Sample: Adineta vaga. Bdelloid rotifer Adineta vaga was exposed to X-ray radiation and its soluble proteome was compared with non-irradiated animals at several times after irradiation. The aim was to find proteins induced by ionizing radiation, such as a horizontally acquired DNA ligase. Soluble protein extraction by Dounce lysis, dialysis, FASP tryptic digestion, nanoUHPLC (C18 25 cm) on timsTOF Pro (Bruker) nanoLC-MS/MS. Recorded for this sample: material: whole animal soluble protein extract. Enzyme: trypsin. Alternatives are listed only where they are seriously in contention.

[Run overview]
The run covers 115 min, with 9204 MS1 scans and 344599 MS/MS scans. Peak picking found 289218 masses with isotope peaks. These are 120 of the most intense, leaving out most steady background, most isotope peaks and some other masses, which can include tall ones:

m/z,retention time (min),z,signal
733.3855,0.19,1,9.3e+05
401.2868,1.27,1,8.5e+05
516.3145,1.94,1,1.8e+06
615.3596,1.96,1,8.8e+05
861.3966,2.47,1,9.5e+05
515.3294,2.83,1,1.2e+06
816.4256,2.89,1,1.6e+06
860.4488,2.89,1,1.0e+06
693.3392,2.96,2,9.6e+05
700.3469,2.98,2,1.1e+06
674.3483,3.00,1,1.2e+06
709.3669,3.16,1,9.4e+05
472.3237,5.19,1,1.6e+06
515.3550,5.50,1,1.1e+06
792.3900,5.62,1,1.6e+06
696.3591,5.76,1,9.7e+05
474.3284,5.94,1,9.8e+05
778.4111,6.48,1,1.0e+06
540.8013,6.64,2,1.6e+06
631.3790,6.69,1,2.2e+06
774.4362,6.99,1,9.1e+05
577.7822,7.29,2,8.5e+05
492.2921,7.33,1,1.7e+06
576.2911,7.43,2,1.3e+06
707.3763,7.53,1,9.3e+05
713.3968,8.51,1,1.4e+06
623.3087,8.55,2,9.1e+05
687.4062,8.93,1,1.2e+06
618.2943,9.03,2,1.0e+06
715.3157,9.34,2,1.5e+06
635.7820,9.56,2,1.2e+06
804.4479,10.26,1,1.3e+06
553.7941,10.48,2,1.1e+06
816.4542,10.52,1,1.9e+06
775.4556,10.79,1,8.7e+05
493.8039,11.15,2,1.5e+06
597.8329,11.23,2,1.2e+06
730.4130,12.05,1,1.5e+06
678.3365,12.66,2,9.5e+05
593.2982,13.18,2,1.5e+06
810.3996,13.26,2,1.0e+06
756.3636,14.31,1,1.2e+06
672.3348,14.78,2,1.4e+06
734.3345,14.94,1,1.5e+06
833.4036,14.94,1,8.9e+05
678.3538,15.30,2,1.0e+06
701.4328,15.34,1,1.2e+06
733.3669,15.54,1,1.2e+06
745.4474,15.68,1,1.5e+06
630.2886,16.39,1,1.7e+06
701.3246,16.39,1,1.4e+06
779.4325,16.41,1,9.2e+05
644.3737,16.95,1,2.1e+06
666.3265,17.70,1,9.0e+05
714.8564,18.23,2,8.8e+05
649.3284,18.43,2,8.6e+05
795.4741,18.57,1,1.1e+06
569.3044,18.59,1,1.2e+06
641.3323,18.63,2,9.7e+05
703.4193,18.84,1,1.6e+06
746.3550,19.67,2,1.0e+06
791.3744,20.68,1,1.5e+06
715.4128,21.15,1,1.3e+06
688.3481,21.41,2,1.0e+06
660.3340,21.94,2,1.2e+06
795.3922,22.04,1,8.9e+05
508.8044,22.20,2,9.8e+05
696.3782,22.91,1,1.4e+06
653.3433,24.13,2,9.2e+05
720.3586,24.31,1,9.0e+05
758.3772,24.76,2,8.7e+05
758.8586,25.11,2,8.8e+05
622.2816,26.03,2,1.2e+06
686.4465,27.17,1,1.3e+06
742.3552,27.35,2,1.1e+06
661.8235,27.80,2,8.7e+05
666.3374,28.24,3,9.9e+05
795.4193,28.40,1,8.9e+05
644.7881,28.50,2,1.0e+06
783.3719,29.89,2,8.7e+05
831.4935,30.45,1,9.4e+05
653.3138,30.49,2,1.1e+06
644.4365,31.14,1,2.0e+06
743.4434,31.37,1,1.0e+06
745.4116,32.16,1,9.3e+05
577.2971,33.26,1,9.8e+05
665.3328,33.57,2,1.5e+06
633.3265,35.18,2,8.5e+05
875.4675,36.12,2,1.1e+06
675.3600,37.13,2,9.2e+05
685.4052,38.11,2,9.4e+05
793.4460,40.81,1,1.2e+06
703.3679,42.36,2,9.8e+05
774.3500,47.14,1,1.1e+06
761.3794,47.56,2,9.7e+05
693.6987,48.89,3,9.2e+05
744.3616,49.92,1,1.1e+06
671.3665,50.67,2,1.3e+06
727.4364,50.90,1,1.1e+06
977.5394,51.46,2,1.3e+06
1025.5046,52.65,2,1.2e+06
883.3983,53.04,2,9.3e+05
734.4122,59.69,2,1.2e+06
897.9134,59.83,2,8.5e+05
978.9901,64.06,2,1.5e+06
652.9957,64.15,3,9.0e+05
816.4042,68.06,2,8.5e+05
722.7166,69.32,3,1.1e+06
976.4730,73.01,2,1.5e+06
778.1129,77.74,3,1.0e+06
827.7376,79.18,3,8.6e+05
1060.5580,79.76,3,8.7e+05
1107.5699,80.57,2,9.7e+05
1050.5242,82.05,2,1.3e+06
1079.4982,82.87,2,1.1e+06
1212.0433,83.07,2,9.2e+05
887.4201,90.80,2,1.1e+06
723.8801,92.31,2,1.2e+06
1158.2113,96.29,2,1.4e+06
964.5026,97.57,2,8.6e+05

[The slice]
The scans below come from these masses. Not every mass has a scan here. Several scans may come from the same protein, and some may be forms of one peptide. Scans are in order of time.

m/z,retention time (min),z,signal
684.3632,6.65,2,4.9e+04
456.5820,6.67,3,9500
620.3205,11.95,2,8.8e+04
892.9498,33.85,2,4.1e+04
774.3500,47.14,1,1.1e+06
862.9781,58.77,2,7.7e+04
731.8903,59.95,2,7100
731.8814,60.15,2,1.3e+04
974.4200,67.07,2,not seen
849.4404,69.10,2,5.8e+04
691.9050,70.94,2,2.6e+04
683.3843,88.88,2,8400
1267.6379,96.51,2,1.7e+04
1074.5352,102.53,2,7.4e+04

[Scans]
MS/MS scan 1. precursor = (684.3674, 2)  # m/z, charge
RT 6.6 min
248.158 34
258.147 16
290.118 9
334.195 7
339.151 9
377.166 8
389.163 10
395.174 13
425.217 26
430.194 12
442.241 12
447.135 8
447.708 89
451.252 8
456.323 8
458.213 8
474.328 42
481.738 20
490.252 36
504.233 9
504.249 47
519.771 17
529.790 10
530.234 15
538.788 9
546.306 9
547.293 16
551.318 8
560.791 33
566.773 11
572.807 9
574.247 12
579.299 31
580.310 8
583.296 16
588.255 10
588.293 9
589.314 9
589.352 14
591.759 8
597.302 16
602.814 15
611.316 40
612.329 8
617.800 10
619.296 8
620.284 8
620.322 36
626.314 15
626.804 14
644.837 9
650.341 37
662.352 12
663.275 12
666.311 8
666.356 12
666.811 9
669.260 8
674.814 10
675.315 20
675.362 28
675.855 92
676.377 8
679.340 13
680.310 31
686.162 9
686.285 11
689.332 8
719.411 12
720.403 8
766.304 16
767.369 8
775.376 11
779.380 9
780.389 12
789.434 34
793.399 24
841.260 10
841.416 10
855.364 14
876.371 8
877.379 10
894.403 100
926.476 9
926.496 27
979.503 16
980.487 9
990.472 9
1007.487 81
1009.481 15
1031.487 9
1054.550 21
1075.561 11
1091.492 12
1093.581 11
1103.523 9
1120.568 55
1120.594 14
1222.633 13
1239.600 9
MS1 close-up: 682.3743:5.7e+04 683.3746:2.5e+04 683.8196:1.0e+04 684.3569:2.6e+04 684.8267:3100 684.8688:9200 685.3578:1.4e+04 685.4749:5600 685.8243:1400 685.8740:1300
Peak assignments: 248.158 y2 | 474.328 y4 | 589.352 y5 | 789.434 y7 | 926.496 y8 | 1054.550 y9 | 620.322 y11++ | 442.241 b4 | 579.299 b5 | 650.341 b6 | 779.380 b7 | 894.403 b8 | 447.708 b8++ | 1007.487 b9 | 504.249 b9++ | 1120.568 b10 | 560.791 b10++ | 611.316 b11++ | 456.323 y4-H2O | 583.296 y10-NH3++ | 425.217 b4-NH3 | 877.379 b8-NH3 | 990.472 b9-NH3 | 675.362 precursor-H2O++ | 675.855 precursor-NH3++
Best hit: KGQQHAEDIITK, confident, 99%

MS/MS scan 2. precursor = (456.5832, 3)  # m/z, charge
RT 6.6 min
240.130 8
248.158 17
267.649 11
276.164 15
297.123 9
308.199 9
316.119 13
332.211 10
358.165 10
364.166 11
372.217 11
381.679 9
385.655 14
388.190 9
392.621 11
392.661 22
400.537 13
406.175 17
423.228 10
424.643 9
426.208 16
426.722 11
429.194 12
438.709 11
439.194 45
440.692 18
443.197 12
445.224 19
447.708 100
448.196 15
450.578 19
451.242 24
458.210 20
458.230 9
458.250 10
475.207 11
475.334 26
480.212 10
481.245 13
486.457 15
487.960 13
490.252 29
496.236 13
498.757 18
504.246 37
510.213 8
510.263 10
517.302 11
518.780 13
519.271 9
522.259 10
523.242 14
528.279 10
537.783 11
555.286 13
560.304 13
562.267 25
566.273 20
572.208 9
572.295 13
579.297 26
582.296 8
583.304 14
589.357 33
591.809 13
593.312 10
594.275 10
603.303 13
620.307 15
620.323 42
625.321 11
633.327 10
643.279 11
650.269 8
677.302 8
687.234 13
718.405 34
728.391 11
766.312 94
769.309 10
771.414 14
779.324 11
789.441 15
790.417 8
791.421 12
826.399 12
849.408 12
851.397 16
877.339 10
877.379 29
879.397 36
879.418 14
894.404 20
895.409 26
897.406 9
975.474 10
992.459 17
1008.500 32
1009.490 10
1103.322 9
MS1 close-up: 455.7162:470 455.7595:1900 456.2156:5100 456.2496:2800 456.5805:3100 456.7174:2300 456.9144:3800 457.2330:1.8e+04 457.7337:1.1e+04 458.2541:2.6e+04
Same neutral mass as scan 1, at another charge and at about the same time. Recurring here: scan 1's b5, b8, b8++, b9++, y2, y5, y7 and y11++.
Peak assignments: 248.158 y2 | 589.357 y5 | 718.405 y6 | 789.441 y7 | 591.809 y10++ | 620.323 y11++ | 579.297 b5 | 894.404 b8 | 447.708 b8++ | 504.246 b9++ | 771.414 y7-H2O | 518.780 y9-H2O++ | 519.271 y9-NH3++ | 583.304 y10-NH3++ | 562.267 b5-NH3 | 381.679 b7-NH3++ | 877.379 b8-NH3 | 438.709 b8-H2O++ | 439.194 b8-NH3++ | 450.578 precursor-H2O+++
Best hit: KGQQHAEDIITK, confident, 99%

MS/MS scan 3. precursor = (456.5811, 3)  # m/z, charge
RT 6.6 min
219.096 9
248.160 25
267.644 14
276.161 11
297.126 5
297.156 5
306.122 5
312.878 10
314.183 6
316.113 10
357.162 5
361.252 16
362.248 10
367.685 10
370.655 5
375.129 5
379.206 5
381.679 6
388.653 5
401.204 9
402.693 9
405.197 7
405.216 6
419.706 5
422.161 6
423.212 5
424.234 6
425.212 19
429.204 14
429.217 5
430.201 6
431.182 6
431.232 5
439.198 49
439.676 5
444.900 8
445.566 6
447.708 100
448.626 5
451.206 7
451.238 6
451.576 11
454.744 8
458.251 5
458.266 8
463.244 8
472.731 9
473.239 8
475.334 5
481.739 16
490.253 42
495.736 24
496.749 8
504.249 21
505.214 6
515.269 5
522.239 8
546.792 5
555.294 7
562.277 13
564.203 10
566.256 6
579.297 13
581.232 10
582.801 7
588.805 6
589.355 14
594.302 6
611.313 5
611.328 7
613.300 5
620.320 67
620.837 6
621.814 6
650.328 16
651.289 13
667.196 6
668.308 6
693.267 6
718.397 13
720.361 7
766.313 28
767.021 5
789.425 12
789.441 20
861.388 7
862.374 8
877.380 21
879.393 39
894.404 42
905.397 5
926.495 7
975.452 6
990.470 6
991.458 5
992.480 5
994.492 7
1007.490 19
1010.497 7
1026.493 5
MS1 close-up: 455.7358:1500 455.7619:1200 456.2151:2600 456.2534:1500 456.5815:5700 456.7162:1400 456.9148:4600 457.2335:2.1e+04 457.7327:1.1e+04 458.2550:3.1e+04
Same neutral mass as scan 1, at another charge and at about the same time. The peaks in common include that scan's b9, b9++, b11++, y2, y5, y7, y8 and y11++.
Peak assignments: 248.160 y2 | 589.355 y5 | 718.397 y6 | 789.441 y7 | 926.495 y8 | 620.320 y11++ | 314.183 b3 | 579.297 b5 | 650.328 b6 | 894.404 b8 | 447.708 b8++ | 1007.490 b9 | 504.249 b9++ | 611.313 b11++ | 454.744 y8-H2O++ | 582.801 y10-H2O++ | 297.156 b3-NH3 | 424.234 b4-H2O | 425.212 b4-NH3 | 562.277 b5-NH3 | 381.679 b7-NH3++ | 877.380 b8-NH3 | 439.198 b8-NH3++ | 990.470 b9-NH3 | 495.736 b9-NH3++ | 316.113 internal AED | 451.206 internal GQQH
Best hit: KGQQHAEDIITK, confident, 99%

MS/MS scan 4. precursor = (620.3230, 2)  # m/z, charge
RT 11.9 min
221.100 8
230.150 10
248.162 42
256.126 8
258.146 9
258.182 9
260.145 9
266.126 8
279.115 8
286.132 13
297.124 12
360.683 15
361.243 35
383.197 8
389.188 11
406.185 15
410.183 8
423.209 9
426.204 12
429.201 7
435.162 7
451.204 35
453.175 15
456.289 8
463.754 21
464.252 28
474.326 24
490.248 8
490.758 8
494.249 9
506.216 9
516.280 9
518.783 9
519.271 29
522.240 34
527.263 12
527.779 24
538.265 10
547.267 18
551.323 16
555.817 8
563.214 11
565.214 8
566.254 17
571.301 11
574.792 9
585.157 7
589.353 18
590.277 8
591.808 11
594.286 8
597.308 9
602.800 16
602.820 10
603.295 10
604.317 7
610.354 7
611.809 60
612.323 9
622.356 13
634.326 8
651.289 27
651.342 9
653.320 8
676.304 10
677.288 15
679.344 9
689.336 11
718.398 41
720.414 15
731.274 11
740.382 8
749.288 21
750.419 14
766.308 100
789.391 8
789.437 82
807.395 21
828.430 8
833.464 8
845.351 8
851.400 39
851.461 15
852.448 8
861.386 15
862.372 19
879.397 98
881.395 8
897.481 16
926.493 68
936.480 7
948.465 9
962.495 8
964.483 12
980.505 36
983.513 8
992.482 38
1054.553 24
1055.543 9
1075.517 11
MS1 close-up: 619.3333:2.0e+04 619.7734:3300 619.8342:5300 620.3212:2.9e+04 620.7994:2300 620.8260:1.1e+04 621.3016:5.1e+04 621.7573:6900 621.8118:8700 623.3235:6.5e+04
Against scan 1, this peptide measures about 128.09 Da lighter. Recurring here: scan 1's y2, y4, y5, y7, y8 and y9. Shifted by that mass: scan 1's b5 to 451.204 (b4 here), b6 to 522.240 (b5 here), b7 to 651.289 (b6 here), b8 to 766.308 (b7 here), b9 to 879.397 (b8 here).
Peak assignments: 248.162 y2 | 361.243 y3 | 474.326 y4 | 589.353 y5 | 718.398 y6 | 789.437 y7 | 926.493 y8 | 463.754 y8++ | 1054.553 y9 | 527.779 y9++ | 591.808 y10++ | 451.204 b4 | 522.240 b5 | 651.289 b6 | 766.308 b7 | 879.397 b8 | 992.482 b9 | 547.267 b10++ | 230.150 y2-H2O | 518.783 y9-H2O++ | 519.271 y9-NH3++ | 297.124 b3-NH3 | 749.288 b7-NH3 | 861.386 b8-H2O | 862.372 b8-NH3 | 1075.517 b10-H2O | 538.265 b10-H2O++ | 423.209 a4 | 494.249 a5 | 851.400 a8 | 964.483 a9 | 611.809 precursor-NH3++ | 266.126 internal QH | 429.201 internal AEDI | 453.175 internal HAED
Best hit: GQQHAEDIITK, confident, 99%

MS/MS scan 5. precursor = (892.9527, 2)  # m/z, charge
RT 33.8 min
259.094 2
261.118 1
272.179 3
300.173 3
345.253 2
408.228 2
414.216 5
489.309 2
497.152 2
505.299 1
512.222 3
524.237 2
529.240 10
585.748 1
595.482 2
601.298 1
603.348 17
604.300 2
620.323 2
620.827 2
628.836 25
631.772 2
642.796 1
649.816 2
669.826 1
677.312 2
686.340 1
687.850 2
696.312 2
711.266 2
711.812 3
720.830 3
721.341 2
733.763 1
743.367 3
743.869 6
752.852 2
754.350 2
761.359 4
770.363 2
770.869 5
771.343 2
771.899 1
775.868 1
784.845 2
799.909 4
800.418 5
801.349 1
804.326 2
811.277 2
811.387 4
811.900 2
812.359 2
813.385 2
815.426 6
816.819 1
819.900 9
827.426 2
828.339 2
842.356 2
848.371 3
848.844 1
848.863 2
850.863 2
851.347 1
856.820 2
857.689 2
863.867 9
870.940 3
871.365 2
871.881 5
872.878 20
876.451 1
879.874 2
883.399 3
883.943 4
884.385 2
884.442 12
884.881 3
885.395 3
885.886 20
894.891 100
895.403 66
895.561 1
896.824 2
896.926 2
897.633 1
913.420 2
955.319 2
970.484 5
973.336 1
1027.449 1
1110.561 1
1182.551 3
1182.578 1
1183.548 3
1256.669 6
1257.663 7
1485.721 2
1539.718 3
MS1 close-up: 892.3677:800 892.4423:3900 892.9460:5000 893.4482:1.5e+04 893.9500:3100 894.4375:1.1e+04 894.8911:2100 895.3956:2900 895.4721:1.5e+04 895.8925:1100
Peak assignments: 345.253 y3 | 489.309 y5 | 603.348 y6 | 1256.669 y12 | 628.836 y12++ | 686.340 y13++ | 1485.721 y14 | 743.367 y14++ | 799.909 y15++ | 300.173 b2 | 414.216 b3 | 529.240 b4 | 828.339 b7 | 1182.551 b10 | 677.312 b12++ | 720.830 b13++ | 1539.718 b14 | 770.363 b14++ | 819.900 b15++ | 620.323 y12-NH3++ | 512.222 b4-NH3 | 696.312 b6-NH3 | 711.812 b13-H2O++ | 761.359 b14-H2O++ | 811.387 b15-NH3++ | 272.179 a2 | 883.943 precursor-H2O++ | 884.442 precursor-NH3++ | 620.827 y12-NH3++ iso1 | 743.869 y14++ iso1 | 800.418 y15++ iso1 | 1183.548 b10 iso1 | 1257.663 y12 iso1
Best hit: WINDPSS[Formyl]RPTNGSVVK, doubtful, 35%; alternatively WINDPS[Formyl]SRPTNGSVVK, doubtful, 30%; alternatively WINDPSSRPT[Formyl]NGSVVK, doubtful, 20%
Same sequence; the site is what is uncertain.

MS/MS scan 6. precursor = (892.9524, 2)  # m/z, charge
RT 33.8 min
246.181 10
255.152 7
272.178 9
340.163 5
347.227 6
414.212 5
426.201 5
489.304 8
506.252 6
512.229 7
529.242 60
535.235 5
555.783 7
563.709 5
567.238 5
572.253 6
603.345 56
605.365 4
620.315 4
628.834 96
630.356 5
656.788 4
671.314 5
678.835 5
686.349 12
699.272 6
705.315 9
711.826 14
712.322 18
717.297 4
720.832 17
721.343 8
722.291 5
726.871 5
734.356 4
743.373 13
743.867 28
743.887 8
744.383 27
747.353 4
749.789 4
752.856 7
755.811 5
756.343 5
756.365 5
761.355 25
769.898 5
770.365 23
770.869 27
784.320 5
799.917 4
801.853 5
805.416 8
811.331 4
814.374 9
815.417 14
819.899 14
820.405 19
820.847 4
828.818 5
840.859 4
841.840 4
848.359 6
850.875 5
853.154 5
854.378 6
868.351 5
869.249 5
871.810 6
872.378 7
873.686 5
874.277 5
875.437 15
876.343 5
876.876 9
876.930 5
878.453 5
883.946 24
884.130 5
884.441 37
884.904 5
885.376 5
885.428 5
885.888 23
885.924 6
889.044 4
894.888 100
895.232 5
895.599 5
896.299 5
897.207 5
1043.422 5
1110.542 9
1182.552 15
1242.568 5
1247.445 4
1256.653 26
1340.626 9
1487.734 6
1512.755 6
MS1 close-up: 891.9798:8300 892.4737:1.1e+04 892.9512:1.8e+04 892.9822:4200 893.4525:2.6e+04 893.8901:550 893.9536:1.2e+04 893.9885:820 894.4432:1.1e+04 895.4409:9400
Peak assignments: 246.181 y2 | 489.304 y5 | 603.345 y6 | 1256.653 y12 | 628.834 y12++ | 686.349 y13++ | 743.373 y14++ | 799.917 y15++ | 414.212 b3 | 529.242 b4 | 1182.552 b10 | 720.832 b13++ | 770.365 b14++ | 819.899 b15++ | 620.315 y12-NH3++ | 734.356 y14-H2O++ | 811.331 b7-NH3 | 711.826 b13-H2O++ | 712.322 b13-NH3++ | 761.355 b14-H2O++ | 272.178 a2 | 883.946 precursor-H2O++ | 884.441 precursor-NH3++ | 770.869 b14++ iso1 | 820.405 b15++ iso1
Best hit: WINDPS[Formyl]SRPTNGSVVK, doubtful, 35%; alternatively WINDPSS[Formyl]RPTNGSVVK, doubtful, 35%; alternatively WINDPSSRPT[Formyl]NGSVVK, doubtful, 15%
Same sequence; the site is what is uncertain.

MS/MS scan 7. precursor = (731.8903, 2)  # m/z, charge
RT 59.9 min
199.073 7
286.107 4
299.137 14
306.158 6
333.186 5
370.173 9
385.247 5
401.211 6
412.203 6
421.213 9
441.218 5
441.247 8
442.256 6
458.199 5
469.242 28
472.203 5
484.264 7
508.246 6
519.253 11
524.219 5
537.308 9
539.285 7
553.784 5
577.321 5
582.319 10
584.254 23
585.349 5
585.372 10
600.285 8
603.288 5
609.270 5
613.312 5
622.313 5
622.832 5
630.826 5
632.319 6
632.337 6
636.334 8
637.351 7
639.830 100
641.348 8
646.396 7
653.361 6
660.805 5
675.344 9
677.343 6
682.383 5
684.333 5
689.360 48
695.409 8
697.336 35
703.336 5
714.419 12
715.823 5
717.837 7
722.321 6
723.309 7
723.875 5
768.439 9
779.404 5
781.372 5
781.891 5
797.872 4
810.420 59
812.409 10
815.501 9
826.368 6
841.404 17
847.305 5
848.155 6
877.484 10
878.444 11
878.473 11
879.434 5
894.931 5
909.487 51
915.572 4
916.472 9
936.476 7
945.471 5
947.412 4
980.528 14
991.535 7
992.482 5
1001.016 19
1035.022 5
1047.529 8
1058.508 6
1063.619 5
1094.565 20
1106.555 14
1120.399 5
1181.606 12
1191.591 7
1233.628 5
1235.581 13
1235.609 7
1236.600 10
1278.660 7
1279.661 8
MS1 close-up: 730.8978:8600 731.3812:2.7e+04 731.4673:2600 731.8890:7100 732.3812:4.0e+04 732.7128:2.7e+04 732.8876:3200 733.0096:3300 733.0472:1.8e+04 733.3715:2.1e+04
Peak assignments: 306.158 y2 | 584.254 y4 | 697.336 y5 | 810.420 y6 | 909.487 y7 | 980.528 y8 | 1094.565 y9 | 1181.606 y10 | 1278.660 y11 | 639.830 y11++ | 675.344 y12++ | 653.361 b7 | 630.826 y11-H2O++ | 636.334 b7-NH3 | 299.137 internal PSN | 370.173 internal APSN | 469.242 internal PSNAV | 1279.661 y11 iso1
Best hit: LAPSNAVIIYDMR, confident, 99%

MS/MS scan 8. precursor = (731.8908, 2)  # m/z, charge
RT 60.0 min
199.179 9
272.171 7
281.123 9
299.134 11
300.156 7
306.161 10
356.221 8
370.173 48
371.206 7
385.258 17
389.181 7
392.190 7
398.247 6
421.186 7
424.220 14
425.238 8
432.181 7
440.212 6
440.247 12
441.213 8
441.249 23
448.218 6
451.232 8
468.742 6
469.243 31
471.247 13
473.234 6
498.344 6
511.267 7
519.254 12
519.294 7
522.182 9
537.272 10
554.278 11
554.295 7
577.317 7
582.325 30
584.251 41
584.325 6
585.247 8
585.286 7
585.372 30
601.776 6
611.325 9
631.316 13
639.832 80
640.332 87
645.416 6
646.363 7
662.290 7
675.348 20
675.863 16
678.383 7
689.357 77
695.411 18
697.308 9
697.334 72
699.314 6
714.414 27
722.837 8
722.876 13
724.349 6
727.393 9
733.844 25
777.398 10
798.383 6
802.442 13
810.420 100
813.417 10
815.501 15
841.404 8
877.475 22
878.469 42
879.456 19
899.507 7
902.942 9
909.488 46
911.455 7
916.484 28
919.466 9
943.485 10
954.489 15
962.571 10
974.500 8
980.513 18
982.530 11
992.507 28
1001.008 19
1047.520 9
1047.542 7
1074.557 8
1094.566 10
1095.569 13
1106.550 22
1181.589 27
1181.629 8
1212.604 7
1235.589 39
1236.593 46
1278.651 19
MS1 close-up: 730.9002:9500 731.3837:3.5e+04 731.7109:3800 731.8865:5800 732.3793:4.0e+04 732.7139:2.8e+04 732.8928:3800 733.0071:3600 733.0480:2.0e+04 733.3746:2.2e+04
Same precursor as scan 7 and at about the same time. Recurring here: that scan's y6, y7, y8, y9, y10, y11, y11++ and y12++.
Peak assignments: 306.161 y2 | 421.186 y3 | 584.251 y4 | 697.334 y5 | 810.420 y6 | 909.488 y7 | 980.513 y8 | 1094.566 y9 | 1181.589 y10 | 1278.651 y11 | 639.832 y11++ | 675.348 y12++ | 554.295 b6 | 631.316 y11-NH3++ | 537.272 b6-NH3 | 722.876 precursor-H2O++ | 281.123 internal PSN-H2O | 299.134 internal PSN | 370.173 internal APSN | 469.243 internal PSNAV | 582.325 internal PSNAVI | 640.332 y11++ iso1 | 1095.569 y9 iso1
Best hit: LAPSNAVIIYDMR, confident, 99%

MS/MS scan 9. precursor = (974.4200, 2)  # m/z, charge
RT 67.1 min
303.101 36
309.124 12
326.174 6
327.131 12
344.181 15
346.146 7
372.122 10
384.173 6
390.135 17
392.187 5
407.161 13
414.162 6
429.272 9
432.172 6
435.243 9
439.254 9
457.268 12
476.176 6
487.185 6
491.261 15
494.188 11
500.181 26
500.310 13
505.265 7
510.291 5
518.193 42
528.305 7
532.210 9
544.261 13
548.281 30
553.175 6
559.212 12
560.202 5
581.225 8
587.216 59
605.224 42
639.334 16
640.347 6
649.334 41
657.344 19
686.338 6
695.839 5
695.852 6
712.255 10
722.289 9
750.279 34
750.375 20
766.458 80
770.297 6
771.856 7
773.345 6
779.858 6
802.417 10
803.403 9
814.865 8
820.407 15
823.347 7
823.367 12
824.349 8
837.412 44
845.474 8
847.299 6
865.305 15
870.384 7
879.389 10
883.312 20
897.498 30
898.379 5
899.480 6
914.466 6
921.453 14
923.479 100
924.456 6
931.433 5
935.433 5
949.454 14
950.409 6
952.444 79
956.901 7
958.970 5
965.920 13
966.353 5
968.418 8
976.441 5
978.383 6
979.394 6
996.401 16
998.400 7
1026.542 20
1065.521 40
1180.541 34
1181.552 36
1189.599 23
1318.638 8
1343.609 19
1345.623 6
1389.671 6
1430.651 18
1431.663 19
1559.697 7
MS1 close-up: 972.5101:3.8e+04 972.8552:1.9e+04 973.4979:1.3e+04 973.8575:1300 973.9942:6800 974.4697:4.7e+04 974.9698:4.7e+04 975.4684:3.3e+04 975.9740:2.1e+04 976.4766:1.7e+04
Peak assignments: 491.261 y4 | 548.281 y5 | 649.334 y6 | 750.375 y7 | 837.412 y8 | 952.444 y9 | 1065.521 y10 | 1180.541 y11 | 1343.609 y12 | 1430.651 y13 | 779.858 y14++ | 823.367 y15++ | 303.101 b2 | 390.135 b3 | 518.193 b4 | 605.224 b5 | 883.312 b7 | 996.401 b8 | 814.865 y15-NH3++ | 879.389 y16-NH3++ | 372.122 b3-H2O | 500.181 b4-H2O | 587.216 b5-H2O | 750.279 b6-H2O | 865.305 b7-H2O | 978.383 b8-H2O | 965.920 precursor-NH3++ | 432.172 internal ESQS | 494.188 internal QSYD | 979.394 b8-H2O iso1 | 1181.552 y11 iso1 | 1431.663 y13 iso1
Best hit: [Acetyl]-MESQSYDIDSTTGGWTK, confident, 99%

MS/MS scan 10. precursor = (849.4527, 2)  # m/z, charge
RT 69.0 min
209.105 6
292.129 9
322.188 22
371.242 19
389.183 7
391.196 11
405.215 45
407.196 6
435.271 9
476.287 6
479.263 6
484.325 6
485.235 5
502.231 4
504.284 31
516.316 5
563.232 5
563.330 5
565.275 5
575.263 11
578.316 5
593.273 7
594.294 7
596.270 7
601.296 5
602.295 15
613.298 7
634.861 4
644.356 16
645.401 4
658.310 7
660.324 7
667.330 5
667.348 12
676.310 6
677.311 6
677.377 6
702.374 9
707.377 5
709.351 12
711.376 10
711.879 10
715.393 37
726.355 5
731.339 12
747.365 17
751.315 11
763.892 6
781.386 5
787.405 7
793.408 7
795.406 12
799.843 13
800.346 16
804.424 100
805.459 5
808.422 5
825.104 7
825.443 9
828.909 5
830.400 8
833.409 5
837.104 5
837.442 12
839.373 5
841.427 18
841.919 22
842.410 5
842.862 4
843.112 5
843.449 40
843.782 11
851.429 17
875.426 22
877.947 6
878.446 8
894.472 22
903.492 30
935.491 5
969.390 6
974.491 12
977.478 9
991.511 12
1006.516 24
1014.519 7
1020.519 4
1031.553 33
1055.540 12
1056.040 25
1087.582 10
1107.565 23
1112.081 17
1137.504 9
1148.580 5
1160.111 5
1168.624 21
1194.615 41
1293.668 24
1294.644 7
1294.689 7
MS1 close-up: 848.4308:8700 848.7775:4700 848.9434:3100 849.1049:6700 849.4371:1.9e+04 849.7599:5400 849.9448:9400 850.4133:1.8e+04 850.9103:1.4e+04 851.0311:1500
Peak assignments: 479.263 y4 | 594.294 y5 | 707.377 y6 | 804.424 y7 | 903.492 y8 | 1031.553 y9 | 1194.615 y10 | 1293.668 y11 | 711.376 y12++ | 405.215 b3 | 504.284 b4 | 667.348 b5 | 795.406 b6 | 894.472 b7 | 991.511 b8 | 787.405 y7-NH3 | 1014.519 y9-NH3 | 702.374 y12-H2O++ | 974.491 b8-NH3 | 1087.582 b9-NH3 | 476.287 a4 | 391.196 internal YQV | 711.879 y12++ iso1
Best hit: IYQVYQVPIDNFAK, confident, 99%
Looks chimeric with: TFGTWTYQAC[Carbamidomethyl]IPVR [z=2] - 371.242 y3 | 407.196 b4 | 484.325 y4 | 593.273 b5 | 644.356 y5 | 715.393 y6 | 843.449 y7 | 1006.516 y8 | 1107.565 y9

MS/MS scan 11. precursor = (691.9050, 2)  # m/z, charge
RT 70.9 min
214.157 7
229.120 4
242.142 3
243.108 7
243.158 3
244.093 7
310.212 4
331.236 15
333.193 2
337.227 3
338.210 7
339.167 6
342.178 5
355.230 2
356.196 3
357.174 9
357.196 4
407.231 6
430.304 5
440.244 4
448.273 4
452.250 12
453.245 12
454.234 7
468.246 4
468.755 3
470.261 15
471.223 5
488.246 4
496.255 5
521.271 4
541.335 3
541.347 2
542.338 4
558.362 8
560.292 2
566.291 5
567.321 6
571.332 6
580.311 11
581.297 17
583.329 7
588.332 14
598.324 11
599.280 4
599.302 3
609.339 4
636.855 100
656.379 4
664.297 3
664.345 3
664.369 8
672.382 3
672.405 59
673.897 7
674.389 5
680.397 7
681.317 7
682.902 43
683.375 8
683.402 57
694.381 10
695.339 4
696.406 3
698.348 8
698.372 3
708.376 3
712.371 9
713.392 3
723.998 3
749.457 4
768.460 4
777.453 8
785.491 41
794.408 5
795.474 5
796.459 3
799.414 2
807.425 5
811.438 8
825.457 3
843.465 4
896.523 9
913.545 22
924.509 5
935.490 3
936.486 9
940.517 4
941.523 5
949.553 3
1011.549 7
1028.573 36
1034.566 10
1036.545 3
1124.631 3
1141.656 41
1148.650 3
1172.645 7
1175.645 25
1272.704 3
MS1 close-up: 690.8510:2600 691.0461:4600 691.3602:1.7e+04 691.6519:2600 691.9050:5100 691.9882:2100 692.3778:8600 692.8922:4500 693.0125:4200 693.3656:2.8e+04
Peak assignments: 331.236 y3 | 430.304 y4 | 558.362 y5 | 672.405 y6 | 785.491 y7 | 913.545 y8 | 1028.573 y9 | 1141.656 y10 | 571.332 y10++ | 355.230 b3 | 470.261 b4 | 598.324 b5 | 825.457 b7 | 541.335 y5-NH3 | 768.460 y7-NH3 | 896.523 y8-NH3 | 1011.549 y9-NH3 | 1124.631 y10-NH3 | 337.227 b3-H2O | 338.210 b3-NH3 | 452.250 b4-H2O | 580.311 b5-H2O | 581.297 b5-NH3 | 694.381 b6-NH3 | 807.425 b7-H2O | 935.490 b8-H2O | 936.486 b8-NH3 | 1034.566 b9-H2O | 1148.650 b10-NH3 | 214.157 a2 | 682.902 precursor-H2O++ | 683.402 precursor-NH3++ | 229.120 internal LD | 243.108 internal NQ | 244.093 internal DQ | 342.178 internal NQV | 356.196 internal QIN | 357.174 internal LDQ | 471.223 internal DQIN
Best hit: QILDQINQVLAK, confident, 99%

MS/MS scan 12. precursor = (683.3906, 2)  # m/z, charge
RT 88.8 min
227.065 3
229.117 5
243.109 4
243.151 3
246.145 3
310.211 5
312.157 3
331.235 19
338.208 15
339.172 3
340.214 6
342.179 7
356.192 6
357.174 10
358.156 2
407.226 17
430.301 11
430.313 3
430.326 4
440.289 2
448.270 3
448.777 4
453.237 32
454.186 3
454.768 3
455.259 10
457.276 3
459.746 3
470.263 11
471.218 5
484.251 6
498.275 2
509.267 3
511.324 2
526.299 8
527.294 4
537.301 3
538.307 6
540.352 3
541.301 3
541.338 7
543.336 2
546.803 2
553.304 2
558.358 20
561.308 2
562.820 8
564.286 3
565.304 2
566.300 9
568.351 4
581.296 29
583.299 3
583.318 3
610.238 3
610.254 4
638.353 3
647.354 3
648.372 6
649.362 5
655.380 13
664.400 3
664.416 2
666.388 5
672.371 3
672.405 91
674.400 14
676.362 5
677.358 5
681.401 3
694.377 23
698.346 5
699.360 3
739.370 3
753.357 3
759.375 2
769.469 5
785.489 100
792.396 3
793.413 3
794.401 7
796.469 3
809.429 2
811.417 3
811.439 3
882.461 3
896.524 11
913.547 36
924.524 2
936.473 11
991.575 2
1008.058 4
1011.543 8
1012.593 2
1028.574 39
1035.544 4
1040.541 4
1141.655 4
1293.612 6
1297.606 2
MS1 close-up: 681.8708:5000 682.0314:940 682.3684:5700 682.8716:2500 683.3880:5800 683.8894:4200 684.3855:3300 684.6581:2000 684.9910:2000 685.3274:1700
Against scan 11, the neutral mass is about 17.03 Da lighter. Shared peaks include scan 11's y3, y4, y5, y6, y7, y8, y9 and y10. Shifted by that mass: that scan's b3 to 338.208, b4 to 453.237, b5 to 581.296.
Peak assignments: 331.235 y3 | 430.301 y4 | 558.358 y5 | 672.405 y6 | 785.489 y7 | 913.547 y8 | 457.276 y8++ | 1028.574 y9 | 1141.655 y10 | 338.208 b3 | 453.237 b4 | 581.296 b5 | 694.377 b6 | 936.473 b8 | 1035.544 b9 | 541.338 y5-NH3 | 655.380 y6-NH3 | 896.524 y8-NH3 | 1011.543 y9-NH3 | 562.820 y10-NH3++ | 676.362 b6-H2O | 677.358 b6-NH3 | 310.211 a3 | 229.117 internal LD | 243.109 internal NQ | 342.179 internal NQV | 356.192 internal QIN | 357.174 internal LDQ | 455.259 internal INQV | 470.263 internal ILDQ | 471.218 internal DQIN | 484.251 internal QINQ
Best hit: [Gln->pyro-Glu]-QILDQINQVLAK, confident, 99%

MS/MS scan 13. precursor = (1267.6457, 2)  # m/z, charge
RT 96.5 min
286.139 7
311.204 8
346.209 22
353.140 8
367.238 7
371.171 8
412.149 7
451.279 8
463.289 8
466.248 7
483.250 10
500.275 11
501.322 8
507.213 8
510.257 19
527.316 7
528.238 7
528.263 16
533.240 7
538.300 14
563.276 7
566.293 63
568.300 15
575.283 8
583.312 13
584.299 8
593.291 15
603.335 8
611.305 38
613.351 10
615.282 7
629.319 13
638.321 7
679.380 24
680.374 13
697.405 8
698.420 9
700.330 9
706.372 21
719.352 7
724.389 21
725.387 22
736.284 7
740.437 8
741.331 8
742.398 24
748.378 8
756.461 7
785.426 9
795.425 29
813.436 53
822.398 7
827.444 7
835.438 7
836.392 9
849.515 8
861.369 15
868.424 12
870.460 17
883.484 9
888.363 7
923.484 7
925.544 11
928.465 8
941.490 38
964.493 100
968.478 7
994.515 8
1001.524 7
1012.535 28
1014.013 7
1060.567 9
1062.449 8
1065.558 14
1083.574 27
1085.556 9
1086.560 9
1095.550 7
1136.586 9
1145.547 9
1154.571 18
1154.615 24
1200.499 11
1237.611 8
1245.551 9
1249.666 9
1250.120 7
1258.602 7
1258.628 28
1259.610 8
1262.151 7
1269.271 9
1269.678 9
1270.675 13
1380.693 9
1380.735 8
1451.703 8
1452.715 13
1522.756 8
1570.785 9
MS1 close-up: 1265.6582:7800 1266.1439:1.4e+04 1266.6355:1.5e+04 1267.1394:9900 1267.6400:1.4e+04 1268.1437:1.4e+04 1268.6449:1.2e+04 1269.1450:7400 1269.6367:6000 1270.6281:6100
Peak assignments: 346.209 y4 | 566.293 y6 | 679.380 y7 | 1380.693 y14 | 1451.703 y15 | 1522.756 y16 | 968.478 y21++ | 500.275 b5 | 1065.558 y23-H2O++ | 1452.715 y15 iso1
Best hit: ESGLLVLTGAAAALDATPGM[Oxidation]IGYGAAK, tentative, 45%; alternatively another sequence or form, tentative, 55%

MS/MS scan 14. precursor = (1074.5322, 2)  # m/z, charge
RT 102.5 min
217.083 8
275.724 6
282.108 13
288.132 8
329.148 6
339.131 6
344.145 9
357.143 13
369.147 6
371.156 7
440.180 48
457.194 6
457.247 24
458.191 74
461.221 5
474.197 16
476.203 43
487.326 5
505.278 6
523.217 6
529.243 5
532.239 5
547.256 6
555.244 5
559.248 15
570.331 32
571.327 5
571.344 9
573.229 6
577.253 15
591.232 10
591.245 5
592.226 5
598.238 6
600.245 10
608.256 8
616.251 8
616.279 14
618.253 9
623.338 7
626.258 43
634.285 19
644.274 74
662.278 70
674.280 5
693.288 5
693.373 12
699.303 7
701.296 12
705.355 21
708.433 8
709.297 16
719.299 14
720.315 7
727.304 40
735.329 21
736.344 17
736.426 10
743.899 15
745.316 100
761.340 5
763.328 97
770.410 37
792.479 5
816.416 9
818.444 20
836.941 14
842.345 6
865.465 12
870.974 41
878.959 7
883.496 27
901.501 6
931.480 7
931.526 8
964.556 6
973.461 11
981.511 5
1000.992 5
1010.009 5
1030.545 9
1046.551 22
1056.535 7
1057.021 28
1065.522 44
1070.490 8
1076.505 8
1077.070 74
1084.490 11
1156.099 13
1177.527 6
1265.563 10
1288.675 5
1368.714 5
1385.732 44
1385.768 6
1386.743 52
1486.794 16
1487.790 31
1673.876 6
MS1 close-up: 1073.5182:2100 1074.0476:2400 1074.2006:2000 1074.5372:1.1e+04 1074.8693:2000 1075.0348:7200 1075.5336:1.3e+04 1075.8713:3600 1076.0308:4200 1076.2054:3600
Peak assignments: 457.247 y3 | 570.331 y4 | 770.410 y6 | 883.496 y7 | 1046.551 y8 | 1288.675 y10 | 1385.732 y11 | 693.373 y11++ | 1486.794 y12 | 743.899 y12++ | 836.941 y13++ | 981.511 y16++ | 476.203 b5 | 662.278 b6 | 763.328 b7 | 973.461 b9 | 1265.563 b11 | 865.465 y7-H2O | 1368.714 y11-NH3 | 878.959 y14-NH3++ | 357.143 b4-H2O | 458.191 b5-H2O | 644.274 b6-H2O | 745.316 b7-H2O | 1084.490 b10-H2O | 634.285 a6 | 735.329 a7 | 1065.522 precursor-H2O++ | 217.083 internal DT | 1386.743 y11 iso1
Best hit: ADTSTWTPLEYIAELFYK, confident, 99%

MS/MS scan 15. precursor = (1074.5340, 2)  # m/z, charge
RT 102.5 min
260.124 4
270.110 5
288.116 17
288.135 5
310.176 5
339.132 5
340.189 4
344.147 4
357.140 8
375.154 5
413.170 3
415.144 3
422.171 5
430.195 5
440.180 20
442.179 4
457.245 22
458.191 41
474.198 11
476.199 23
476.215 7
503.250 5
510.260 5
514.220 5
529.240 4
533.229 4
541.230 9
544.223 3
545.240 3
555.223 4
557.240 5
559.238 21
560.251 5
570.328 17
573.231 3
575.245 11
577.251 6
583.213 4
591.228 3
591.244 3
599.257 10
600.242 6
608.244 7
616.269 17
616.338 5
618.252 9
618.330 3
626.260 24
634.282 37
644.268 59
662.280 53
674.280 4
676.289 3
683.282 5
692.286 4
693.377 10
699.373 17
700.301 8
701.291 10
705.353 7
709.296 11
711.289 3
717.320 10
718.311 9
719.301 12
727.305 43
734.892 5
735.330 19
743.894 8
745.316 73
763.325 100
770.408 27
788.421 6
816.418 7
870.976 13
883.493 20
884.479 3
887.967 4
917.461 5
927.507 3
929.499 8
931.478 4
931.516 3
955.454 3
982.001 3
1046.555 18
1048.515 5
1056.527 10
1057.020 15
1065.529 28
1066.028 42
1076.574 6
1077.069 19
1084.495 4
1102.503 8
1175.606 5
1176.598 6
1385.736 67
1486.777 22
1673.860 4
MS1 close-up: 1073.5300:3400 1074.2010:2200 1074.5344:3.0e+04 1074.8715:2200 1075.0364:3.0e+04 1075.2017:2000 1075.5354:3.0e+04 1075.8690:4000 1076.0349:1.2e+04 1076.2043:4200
The same precursor as scan 14 and at about the same time. The peaks in common include scan 14's y4, y6, y7, y8, y11, y11++, y12 and y12++.
Peak assignments: 310.176 y2 | 457.245 y3 | 570.328 y4 | 699.373 y5 | 770.408 y6 | 883.493 y7 | 1046.555 y8 | 1175.606 y9 | 1385.736 y11 | 693.377 y11++ | 1486.777 y12 | 743.894 y12++ | 288.116 b3 | 375.154 b4 | 476.199 b5 | 662.280 b6 | 763.325 b7 | 1102.503 b10 | 734.892 y12-H2O++ | 270.110 b3-H2O | 357.140 b4-H2O | 458.191 b5-H2O | 644.268 b6-H2O | 745.316 b7-H2O | 955.454 b9-H2O | 1084.495 b10-H2O | 260.124 a3 | 634.282 a6 | 735.330 a7 | 1065.529 precursor-H2O++ | 1066.028 precursor-NH3++ | 288.135 internal TW | 340.189 internal PLE | 476.215 internal TSTW | 503.250 internal PLEY | 616.338 internal PLEYI
Best hit: ADTSTWTPLEYIAELFYK, confident, 99%

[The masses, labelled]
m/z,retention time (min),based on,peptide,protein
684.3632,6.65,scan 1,KGQQHAEDIITK,Reticulon-like protein (A0A815XDP0)
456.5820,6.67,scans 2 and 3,KGQQHAEDIITK,Reticulon-like protein (A0A815XDP0)
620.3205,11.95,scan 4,GQQHAEDIITK,Reticulon-like protein (A0A815XDP0)
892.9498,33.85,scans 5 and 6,WINDPS[Formyl]SRPTNGSVVK (site uncertain),Dihydropteridine reductase (A0A813TW41)
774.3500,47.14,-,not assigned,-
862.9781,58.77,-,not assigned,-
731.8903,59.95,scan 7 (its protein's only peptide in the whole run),LAPSNAVIIYDMR,phosphoinositide 5-phosphatase (A0A813QRC2) (rests on one peptide)
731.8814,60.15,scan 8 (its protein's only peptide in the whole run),LAPSNAVIIYDMR,phosphoinositide 5-phosphatase (A0A813QRC2) (rests on one peptide)
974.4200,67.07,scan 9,[Acetyl]-MESQSYDIDSTTGGWTK,Reticulon-like protein (A0A815XDP0)
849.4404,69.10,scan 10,IYQVYQVPIDNFAK,Reticulon-like protein (A0A815XDP0)
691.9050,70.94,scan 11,QILDQINQVLAK,Reticulon-like protein (A0A815XDP0)
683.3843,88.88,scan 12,[Gln->pyro-Glu]-QILDQINQVLAK,Reticulon-like protein (A0A815XDP0)
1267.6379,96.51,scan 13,ESGLLVLTGAAAALDATPGM[Oxidation]IGYGAAK (only a guess),"Dihydropteridine reductase (A0A813TW41), if the peptide is right"
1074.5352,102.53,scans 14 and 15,ADTSTWTPLEYIAELFYK,a variant or close relative of Dihydropteridine reductase (A0A813TW41)

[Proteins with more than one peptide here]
- Scans 1, 2, 3, 4, 9, 10, 11 and 12: 5 peptides of Reticulon-like protein (EDS130_LOCUS12107, A0A815XDP0, Adineta ricciae). These scans cover residues 1-17, 67-78 and 258-283 of its 295 residues.
- Scans 5, 6, 14 and 15: 2 peptides of Dihydropteridine reductase (EDS130_LOCUS5553, A0A813TW41, Adineta ricciae) or of its close relatives. Scan 13 may belong here too.